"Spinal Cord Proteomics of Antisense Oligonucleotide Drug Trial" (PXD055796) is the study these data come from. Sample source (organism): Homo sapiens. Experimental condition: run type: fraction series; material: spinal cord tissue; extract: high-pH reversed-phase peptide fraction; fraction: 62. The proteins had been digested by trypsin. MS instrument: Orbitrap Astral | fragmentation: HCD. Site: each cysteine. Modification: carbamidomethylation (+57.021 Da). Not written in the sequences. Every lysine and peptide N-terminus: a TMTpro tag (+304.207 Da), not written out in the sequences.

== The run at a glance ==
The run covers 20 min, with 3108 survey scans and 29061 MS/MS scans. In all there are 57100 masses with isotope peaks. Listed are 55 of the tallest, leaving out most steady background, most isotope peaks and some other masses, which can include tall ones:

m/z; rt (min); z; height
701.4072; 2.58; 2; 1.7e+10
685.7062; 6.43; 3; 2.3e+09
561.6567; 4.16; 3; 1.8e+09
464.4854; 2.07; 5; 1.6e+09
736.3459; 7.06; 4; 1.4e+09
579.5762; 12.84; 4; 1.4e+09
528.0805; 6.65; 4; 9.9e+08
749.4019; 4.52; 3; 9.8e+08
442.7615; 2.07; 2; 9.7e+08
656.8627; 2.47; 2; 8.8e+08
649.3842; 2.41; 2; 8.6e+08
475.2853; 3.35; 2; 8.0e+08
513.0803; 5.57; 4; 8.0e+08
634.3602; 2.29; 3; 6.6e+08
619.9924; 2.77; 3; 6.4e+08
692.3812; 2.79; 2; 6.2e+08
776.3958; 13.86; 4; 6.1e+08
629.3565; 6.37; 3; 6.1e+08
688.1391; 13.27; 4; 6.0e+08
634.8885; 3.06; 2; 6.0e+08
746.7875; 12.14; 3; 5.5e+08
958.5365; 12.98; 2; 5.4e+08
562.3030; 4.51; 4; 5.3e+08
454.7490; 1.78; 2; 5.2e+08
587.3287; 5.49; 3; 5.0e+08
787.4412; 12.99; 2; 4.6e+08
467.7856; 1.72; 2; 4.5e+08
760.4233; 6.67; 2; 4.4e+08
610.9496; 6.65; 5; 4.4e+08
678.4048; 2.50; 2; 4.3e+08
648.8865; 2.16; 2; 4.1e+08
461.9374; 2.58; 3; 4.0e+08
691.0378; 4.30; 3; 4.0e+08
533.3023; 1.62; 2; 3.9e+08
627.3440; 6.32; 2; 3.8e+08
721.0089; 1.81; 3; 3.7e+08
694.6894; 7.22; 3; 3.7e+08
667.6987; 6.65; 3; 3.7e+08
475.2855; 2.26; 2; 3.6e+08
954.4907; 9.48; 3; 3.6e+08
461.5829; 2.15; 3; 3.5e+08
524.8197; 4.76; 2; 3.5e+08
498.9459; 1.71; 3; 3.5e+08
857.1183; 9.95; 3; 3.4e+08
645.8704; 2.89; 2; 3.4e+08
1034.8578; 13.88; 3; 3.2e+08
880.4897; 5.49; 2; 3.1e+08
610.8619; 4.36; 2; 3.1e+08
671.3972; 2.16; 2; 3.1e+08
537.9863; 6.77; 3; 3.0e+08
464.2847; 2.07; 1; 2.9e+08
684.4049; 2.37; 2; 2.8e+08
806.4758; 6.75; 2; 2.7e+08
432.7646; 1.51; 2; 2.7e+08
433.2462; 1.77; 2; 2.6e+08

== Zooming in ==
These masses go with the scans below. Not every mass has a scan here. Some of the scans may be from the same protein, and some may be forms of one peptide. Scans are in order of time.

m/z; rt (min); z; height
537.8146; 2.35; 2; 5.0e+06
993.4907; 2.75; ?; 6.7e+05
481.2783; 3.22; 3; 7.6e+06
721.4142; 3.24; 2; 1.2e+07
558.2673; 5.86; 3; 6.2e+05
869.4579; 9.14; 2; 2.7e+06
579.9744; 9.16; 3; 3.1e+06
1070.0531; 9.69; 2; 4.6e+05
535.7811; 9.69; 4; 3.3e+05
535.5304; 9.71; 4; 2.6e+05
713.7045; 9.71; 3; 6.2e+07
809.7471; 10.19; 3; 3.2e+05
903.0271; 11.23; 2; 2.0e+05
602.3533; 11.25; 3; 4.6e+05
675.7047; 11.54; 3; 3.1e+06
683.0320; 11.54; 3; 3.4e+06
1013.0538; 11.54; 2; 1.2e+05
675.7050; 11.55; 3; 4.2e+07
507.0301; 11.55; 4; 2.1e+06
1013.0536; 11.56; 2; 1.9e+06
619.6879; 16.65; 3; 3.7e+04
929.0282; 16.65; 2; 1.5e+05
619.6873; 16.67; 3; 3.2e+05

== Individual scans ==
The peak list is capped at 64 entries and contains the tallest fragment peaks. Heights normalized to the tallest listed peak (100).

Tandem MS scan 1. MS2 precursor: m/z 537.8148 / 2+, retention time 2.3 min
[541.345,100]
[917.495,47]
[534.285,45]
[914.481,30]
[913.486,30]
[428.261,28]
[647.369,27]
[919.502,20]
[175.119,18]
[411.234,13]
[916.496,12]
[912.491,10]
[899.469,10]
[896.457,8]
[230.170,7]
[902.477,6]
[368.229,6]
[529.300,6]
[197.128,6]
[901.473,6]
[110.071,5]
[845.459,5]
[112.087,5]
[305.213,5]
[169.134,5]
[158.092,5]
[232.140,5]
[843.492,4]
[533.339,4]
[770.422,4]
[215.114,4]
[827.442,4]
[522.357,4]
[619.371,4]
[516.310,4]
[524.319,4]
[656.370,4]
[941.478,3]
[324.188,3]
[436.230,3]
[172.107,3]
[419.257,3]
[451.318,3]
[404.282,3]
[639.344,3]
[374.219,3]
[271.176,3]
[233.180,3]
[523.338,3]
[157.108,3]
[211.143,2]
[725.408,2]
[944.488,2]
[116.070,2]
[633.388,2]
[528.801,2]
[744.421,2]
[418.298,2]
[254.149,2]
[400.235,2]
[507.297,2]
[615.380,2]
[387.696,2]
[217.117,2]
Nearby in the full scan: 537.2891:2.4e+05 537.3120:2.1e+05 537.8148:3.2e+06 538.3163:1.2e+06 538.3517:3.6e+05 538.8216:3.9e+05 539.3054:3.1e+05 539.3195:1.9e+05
Fragment matches:
* 175.119 = y1+
* 232.140 = y2+
* 428.261 = y4+
* 541.345 = y5+
* 271.176 = y5++
* 656.370 = y6+
* 419.257 = b1+
* 534.285 = b2+
* 647.369 = b3+
* 744.421 = b4+
* 843.492 = b5+
* 157.108 = y1-H2O+
* 158.092 = y1-NH3+
* 215.114 = y2-NH3+
* 411.234 = y4-NH3+
* 524.319 = y5-NH3+
* 639.344 = y6-NH3+
* 619.371 = a3+
* 529.300 = p-NH3++
* 169.134 = internal-PV-CO
* 197.128 = internal-PV
* 211.143 = internal-LP
* 254.149 = internal-PVG
* 112.087 = immonium R-NH3
* 305.213 = intact tag
Top candidate: NDLPVGR, probability 99%

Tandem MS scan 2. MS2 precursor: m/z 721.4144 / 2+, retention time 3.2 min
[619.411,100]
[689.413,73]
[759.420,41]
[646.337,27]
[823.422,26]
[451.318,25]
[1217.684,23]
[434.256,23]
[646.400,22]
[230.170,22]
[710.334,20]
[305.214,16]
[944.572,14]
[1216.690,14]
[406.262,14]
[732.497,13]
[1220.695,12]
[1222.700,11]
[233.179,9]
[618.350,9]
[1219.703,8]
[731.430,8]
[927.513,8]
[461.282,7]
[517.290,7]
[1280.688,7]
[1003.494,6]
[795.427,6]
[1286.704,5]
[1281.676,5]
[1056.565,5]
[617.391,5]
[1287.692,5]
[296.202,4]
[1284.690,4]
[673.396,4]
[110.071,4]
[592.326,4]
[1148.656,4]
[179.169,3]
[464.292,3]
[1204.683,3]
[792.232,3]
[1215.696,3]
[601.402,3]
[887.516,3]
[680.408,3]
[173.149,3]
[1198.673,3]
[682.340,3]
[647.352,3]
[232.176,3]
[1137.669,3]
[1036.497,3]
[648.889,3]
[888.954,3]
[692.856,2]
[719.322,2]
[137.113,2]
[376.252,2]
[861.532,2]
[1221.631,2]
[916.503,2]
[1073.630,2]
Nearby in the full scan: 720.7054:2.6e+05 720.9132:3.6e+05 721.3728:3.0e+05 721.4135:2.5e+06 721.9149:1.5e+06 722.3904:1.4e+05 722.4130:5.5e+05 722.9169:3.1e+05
Fragment matches:
* 451.318 = y1+
* 619.411 = y3+
* 732.497 = y4+
* 861.532 = y5+
* 434.256 = b1+
* 710.334 = b3+
* 823.422 = b4+
* 601.402 = y3-H2O+
* 944.572 = y6-CH4SO+
* 517.290 = b2-CH4SO+
* 646.337 = b3-CH4SO+
* 759.420 = b4-CH4SO+
* 927.513 = b6-CH4SO+
* 406.262 = a1+
* 682.340 = a3+
* 795.427 = a4+
* 689.413 = p-CH4SO++
* 305.214 = intact tag
Top candidate: EM[+15.9949]ELPAK, probability 99%

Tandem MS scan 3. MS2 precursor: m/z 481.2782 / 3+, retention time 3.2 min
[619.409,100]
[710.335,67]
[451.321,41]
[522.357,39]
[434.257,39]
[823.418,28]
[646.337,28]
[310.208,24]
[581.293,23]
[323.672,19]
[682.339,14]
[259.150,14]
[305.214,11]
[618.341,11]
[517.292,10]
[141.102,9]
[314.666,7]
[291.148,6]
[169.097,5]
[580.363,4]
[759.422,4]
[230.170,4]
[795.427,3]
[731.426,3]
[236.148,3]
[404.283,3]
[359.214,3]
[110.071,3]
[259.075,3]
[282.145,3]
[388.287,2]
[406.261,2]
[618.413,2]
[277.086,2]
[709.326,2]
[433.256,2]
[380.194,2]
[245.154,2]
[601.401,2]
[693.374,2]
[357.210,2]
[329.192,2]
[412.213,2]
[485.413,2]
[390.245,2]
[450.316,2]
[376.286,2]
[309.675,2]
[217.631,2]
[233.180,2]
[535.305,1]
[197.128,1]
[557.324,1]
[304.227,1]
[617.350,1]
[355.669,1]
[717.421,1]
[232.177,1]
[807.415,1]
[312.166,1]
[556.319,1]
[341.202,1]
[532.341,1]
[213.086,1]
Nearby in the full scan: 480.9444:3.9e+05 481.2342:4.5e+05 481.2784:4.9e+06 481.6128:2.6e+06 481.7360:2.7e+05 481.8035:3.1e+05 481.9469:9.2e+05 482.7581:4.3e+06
Same neutral mass as scan 2, at another charge and at about the same time. Shared peaks include scan 2's b1+, b3+, b4+, y1+ and y3+.
Fragment matches:
* 451.321 = y1+
* 522.357 = y2+
* 619.409 = y3+
* 310.208 = y3++
* 434.257 = b1+
* 581.293 = b2+
* 710.335 = b3+
* 823.418 = b4+
* 601.401 = y3-H2O+
* 517.292 = b2-CH4SO+
* 646.337 = b3-CH4SO+
* 759.422 = b4-CH4SO+
* 406.261 = a1+
* 682.339 = a3+
* 795.427 = a4+
* 141.102 = internal-PA-CO
* 169.097 = internal-PA
* 259.075 = internal-M[+15.9949]E-H2O
* 277.086 = internal-M[+15.9949]E
* 305.214 = intact tag
Top candidate: EM[+15.9949]ELPAK, probability 99%

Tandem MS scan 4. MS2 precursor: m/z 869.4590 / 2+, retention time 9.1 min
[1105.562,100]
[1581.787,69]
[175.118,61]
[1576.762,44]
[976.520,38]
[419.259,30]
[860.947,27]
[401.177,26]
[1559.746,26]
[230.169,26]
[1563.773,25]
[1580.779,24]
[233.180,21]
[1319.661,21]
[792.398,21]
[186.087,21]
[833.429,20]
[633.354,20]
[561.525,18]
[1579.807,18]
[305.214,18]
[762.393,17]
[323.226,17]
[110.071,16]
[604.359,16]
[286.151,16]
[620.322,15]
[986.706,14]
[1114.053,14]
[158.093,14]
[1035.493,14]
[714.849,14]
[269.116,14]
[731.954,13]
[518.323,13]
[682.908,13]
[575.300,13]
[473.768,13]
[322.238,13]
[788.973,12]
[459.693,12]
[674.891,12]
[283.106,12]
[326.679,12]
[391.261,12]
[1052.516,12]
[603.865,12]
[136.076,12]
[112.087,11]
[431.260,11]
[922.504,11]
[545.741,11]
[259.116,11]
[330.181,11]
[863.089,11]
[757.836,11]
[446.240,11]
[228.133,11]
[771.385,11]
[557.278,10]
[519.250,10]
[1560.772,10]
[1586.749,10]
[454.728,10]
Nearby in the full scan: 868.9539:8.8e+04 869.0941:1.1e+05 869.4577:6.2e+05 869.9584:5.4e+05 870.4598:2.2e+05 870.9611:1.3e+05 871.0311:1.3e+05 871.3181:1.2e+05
Fragment matches:
* 175.118 = y1+
* 792.398 = y6+
* 976.520 = y8+
* 1105.562 = y9+
* 1319.661 = y11+
* 419.259 = b1+
* 518.323 = b2+
* 633.354 = b3+
* 762.393 = b4+
* 833.429 = b5+
* 1563.773 = b11+
* 158.093 = y1-NH3+
* 286.151 = y2-H2O+
* 401.177 = y3-NH3+
* 391.261 = a1+
* 860.947 = p-NH3++
* 446.240 = internal-AINF
* 112.087 = immonium R-NH3
* 305.214 = intact tag
Top candidate: NVDEAINFINER, probability 99%

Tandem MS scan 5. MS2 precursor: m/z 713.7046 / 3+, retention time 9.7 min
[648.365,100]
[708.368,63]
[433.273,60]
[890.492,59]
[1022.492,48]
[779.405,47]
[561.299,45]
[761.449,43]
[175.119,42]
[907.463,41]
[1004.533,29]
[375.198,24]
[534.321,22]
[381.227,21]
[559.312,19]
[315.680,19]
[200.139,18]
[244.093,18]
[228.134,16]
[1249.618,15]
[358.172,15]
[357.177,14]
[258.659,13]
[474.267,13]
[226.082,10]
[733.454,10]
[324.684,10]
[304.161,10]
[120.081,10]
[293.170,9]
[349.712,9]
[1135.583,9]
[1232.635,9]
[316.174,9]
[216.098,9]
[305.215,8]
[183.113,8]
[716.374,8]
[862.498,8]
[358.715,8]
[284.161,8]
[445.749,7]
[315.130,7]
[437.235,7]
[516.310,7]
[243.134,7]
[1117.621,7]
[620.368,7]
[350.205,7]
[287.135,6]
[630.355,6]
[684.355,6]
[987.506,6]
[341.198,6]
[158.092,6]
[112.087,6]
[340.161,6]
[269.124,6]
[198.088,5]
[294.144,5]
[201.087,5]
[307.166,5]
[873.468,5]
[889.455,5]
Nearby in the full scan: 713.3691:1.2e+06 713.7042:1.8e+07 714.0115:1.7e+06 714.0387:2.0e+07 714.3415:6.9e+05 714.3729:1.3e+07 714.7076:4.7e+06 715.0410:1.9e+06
Fragment matches:
* 175.119 = y1+
* 304.161 = y2+
* 375.198 = y3+
* 474.267 = y4+
* 561.299 = y5+
* 708.368 = y6+
* 779.405 = y7+
* 907.463 = y8+
* 1022.492 = y9+
* 1135.583 = y10+
* 1249.618 = y11+
* 433.273 = b1+
* 534.321 = b2+
* 648.365 = b3+
* 761.449 = b4+
* 890.492 = b5+
* 1004.533 = b6+
* 1117.621 = b7+
* 1232.635 = b8+
* 158.092 = y1-NH3+
* 287.135 = y2-NH3+
* 358.172 = y3-NH3+
* 889.455 = y8-H2O+
* 516.310 = b2-H2O+
* 630.355 = b3-H2O+
* 873.468 = b5-NH3+
* 987.506 = b6-NH3+
* 620.368 = a3+
* 733.454 = a4+
* 862.498 = a5+
* 198.088 = internal-TN-H2O
* 200.139 = internal-NL-CO
* 201.087 = internal-AE
* 216.098 = internal-TN
* 226.082 = internal-EN-H2O
* 228.134 = internal-NL
* 243.134 = internal-LE
* 244.093 = internal-EN
* 315.130 = internal-DQA
* 357.177 = internal-NLE
* 112.087 = immonium R-NH3
* 120.081 = immonium F
* 305.215 = intact tag
Top candidate: QTNLENLDQAFSVAER, probability 99%

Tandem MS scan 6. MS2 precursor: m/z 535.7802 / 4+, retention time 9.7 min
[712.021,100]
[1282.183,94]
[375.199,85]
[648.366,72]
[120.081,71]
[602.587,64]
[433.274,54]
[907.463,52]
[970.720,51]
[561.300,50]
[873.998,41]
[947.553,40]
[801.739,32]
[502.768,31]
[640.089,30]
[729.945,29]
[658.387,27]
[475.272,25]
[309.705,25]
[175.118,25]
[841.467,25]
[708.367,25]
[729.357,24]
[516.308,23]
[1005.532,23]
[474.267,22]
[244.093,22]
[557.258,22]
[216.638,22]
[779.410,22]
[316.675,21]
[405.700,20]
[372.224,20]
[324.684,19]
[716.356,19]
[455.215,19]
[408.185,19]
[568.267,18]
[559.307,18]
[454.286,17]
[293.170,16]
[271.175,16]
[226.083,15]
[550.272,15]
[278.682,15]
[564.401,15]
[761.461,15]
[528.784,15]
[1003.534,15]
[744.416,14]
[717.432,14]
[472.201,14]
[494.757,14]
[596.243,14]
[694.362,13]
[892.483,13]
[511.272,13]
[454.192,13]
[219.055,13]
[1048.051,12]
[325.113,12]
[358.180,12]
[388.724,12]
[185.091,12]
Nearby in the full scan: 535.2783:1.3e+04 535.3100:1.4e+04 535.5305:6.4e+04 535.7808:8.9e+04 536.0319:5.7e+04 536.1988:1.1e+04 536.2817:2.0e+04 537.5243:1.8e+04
Fragment matches:
* 175.118 = y1+
* 375.199 = y3+
* 474.267 = y4+
* 561.300 = y5+
* 708.367 = y6+
* 779.410 = y7+
* 907.463 = y8+
* 433.274 = b1+
* 648.366 = b3+
* 516.308 = b2-H2O+
* 744.416 = b4-NH3+
* 472.201 = internal-ENLD
* 120.081 = immonium F
Top candidate: QTNLENLDQAFSVAER isolated at M+1, probability 99%

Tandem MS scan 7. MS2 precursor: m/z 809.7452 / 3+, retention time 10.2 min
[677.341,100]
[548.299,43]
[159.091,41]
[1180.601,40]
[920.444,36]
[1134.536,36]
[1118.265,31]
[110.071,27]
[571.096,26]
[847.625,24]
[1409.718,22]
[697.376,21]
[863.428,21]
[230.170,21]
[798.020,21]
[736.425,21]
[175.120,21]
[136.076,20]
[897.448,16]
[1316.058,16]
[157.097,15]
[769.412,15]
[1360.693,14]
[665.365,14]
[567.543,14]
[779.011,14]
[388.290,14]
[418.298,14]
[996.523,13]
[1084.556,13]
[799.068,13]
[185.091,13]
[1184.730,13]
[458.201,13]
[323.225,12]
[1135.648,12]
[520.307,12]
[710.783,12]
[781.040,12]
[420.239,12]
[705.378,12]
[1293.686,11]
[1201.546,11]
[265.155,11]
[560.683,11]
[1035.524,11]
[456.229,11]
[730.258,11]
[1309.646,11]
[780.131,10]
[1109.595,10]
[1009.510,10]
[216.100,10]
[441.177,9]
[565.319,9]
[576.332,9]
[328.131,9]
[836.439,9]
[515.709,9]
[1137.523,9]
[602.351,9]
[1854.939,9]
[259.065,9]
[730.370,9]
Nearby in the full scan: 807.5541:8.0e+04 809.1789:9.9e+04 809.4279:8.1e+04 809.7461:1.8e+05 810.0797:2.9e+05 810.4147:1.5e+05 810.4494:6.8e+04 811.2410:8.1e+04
Fragment matches:
* 175.120 = y1+
* 456.229 = y4+
* 697.376 = y6+
* 897.448 = y8+
* 996.523 = y9+
* 1180.601 = y11+
* 1293.686 = y12+
* 420.239 = b1+
* 548.299 = b3+
* 677.341 = b4+
* 863.428 = b5+
* 920.444 = b6+
* 1134.536 = b8+
* 520.307 = a3+
* 157.097 = internal-GV
* 185.091 = internal-PS
* 458.201 = internal-WGVD
* 110.071 = immonium H
* 159.091 = immonium W
Top candidate: DGAEWGVDLPSVEAQLGSHR, probability 99%

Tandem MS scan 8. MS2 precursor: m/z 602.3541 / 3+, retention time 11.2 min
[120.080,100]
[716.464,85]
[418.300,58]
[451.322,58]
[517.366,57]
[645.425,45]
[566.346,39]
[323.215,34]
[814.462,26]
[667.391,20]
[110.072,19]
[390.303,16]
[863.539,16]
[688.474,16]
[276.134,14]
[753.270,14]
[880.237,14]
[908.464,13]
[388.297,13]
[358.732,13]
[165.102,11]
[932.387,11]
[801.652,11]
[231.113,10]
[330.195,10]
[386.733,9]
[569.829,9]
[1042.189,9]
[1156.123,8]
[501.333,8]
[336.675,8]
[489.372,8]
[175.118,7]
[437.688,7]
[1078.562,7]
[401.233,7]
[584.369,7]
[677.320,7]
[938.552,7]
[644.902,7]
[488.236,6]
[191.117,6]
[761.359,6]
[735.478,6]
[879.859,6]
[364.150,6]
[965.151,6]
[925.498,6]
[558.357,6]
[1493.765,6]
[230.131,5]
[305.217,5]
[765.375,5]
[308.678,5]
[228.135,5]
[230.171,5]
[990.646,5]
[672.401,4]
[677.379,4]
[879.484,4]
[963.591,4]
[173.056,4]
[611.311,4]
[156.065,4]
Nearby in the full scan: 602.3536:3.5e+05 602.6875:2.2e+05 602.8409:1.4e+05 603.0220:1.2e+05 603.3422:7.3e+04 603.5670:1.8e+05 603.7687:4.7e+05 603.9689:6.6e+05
Fragment matches:
* 451.322 = y1+
* 566.346 = y2+
* 667.391 = y3+
* 814.462 = y4+
* 418.300 = b1+
* 517.366 = b2+
* 645.425 = b3+
* 716.464 = b4+
* 863.539 = b5+
* 925.498 = y5-NH3+
* 390.303 = a1+
* 489.372 = a2+
* 228.135 = internal-VQ
* 276.134 = internal-FQ
* 364.150 = internal-FTD
* 120.080 = immonium F
* 305.217 = intact tag
Top candidate: LVQAFQFTDK, probability 99%

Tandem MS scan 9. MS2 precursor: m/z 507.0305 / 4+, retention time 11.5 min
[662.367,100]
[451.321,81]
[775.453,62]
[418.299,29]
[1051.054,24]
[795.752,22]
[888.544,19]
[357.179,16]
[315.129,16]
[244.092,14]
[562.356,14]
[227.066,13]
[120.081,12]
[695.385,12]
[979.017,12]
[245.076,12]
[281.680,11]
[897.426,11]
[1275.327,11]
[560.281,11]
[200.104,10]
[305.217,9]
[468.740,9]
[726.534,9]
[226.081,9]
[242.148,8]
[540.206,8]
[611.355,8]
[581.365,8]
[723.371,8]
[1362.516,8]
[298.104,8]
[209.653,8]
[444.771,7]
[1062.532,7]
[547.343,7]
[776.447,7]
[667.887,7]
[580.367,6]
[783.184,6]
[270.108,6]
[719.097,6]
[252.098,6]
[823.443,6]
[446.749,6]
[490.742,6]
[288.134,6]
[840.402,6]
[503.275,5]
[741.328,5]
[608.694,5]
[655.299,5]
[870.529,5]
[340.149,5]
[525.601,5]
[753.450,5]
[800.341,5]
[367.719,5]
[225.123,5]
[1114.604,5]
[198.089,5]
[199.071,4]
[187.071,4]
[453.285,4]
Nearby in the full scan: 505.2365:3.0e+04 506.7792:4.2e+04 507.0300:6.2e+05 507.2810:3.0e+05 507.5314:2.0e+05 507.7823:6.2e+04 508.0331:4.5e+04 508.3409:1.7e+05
Fragment matches:
* 451.321 = y1+
* 580.367 = y2+
* 695.385 = y3+
* 823.443 = y4+
* 418.299 = b1+
* 547.343 = b2+
* 662.367 = b3+
* 775.453 = b4+
* 888.544 = b5+
* 562.356 = y2-H2O+
* 281.680 = y2-H2O++
* 560.281 = y7-H2O++
* 870.529 = b5-H2O+
* 1114.604 = b7-NH3+
* 187.071 = internal-DA
* 200.104 = internal-AQ
* 227.066 = internal-ED-H2O
* 242.148 = internal-LQ
* 244.092 = internal-QD
* 245.076 = internal-ED
* 315.129 = internal-QDA
* 357.179 = internal-LQD
* 305.217 = intact tag
Top candidate: LEDLLQDAQDEK, probability 99%

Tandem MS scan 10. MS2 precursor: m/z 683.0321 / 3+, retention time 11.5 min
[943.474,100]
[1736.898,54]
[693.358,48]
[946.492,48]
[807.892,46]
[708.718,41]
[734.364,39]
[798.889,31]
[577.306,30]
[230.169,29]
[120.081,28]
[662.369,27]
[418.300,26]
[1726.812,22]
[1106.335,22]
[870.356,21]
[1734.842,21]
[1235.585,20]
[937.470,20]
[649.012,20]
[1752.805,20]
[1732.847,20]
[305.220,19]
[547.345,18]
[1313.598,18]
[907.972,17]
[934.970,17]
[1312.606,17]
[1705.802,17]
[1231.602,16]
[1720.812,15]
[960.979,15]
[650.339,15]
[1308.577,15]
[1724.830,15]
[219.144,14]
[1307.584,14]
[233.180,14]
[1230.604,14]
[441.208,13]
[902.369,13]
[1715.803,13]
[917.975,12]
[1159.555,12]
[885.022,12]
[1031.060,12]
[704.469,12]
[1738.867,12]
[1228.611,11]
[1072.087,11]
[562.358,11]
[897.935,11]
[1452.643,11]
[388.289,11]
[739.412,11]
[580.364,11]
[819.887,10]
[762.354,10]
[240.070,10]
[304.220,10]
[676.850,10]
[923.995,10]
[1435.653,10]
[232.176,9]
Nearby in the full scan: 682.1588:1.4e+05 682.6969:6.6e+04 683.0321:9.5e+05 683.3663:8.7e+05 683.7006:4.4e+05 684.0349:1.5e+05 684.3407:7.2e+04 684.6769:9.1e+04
Fragment matches:
* 580.364 = y2+
* 1159.555 = y7+
* 693.358 = y9++
* 418.300 = b1+
* 547.345 = b2+
* 662.369 = b3+
* 562.358 = y2-H2O+
Top candidate: LEDLLQDAQDEK, carrying a sodium ion in place of a proton (+21.982 Da) at an undetermined site, probability 40%

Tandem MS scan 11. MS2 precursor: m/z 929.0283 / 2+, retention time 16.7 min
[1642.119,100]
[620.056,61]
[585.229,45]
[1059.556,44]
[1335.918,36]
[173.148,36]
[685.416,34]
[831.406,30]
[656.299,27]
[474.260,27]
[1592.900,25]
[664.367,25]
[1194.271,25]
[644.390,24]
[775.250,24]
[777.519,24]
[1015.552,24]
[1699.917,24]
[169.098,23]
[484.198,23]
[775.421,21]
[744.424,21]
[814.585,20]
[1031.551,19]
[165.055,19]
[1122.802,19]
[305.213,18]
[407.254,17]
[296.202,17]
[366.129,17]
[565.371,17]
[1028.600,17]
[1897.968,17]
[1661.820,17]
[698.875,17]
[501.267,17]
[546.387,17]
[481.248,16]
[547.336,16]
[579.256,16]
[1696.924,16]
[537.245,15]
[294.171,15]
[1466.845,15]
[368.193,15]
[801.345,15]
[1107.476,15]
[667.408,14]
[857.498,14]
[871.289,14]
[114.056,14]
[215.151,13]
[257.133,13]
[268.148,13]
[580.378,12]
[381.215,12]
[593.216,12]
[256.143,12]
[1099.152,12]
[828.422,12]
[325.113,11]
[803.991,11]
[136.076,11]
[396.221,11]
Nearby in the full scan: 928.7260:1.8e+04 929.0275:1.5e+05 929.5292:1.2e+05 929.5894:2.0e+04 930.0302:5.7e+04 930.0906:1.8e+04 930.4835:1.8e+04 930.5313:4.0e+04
Fragment matches:
* 685.416 = y3+
* 664.367 = b3+
* 1059.556 = b6+
* 667.408 = y3-H2O+
* 1028.600 = y6-H2O+
* 1031.551 = a6+
* 305.213 = intact tag
Top candidate: MLDFFTIFSK, probability 90%

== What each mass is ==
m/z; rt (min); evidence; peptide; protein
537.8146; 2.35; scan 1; NDLPVGR; PRDX1 (or a close relative)
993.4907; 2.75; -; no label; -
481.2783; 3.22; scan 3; EM[+15.9949]ELPAK; PLEC
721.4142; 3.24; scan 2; EM[+15.9949]ELPAK; PLEC
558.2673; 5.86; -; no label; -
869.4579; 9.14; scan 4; NVDEAINFINER; ALDH3A2
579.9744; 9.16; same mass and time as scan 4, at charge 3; NVDEAINFINER; ALDH3A2
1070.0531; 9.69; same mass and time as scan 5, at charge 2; QTNLENLDQAFSVAER; PLEC
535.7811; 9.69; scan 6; QTNLENLDQAFSVAER isolated at M+1; PLEC
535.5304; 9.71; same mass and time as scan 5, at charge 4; QTNLENLDQAFSVAER; PLEC
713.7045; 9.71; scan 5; QTNLENLDQAFSVAER; PLEC
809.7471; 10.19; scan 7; DGAEWGVDLPSVEAQLGSHR; PLEC
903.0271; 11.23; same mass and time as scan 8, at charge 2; LVQAFQFTDK; PRDX1
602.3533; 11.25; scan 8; LVQAFQFTDK; PRDX1
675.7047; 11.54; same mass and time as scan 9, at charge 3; LEDLLQDAQDEK; PLEC
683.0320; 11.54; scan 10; LEDLLQDAQDEK, carrying a sodium ion in place of a proton (+21.982 Da) at an undetermined site (only a guess); PLEC, if the peptide is right
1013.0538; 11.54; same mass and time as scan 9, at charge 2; LEDLLQDAQDEK; PLEC
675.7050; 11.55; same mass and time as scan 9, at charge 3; LEDLLQDAQDEK; PLEC
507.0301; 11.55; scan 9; LEDLLQDAQDEK; PLEC
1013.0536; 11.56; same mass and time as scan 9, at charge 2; LEDLLQDAQDEK; PLEC
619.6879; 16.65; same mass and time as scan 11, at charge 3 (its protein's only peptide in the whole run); MLDFFTIFSK; SRPRA (rests on one peptide)
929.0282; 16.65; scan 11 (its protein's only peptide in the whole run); MLDFFTIFSK; SRPRA (rests on one peptide)
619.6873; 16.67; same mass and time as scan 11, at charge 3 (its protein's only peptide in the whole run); MLDFFTIFSK; SRPRA (rests on one peptide)

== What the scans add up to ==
- Scans 1 and 8: 2 peptides of Peroxiredoxin-1 (PRDX1, Q06830). These scans cover residues 145-151 and 159-168 of its 199 residues. 1 of the peptides could also come from a close relative.
- Scans 2, 3, 5, 6, 7 and 9: 4 peptides of Plectin (PLEC, Q15149). These scans cover residues 350-365, 463-469, 677-696 and 897-908 of its 4684 residues. Scan 10 may belong here too.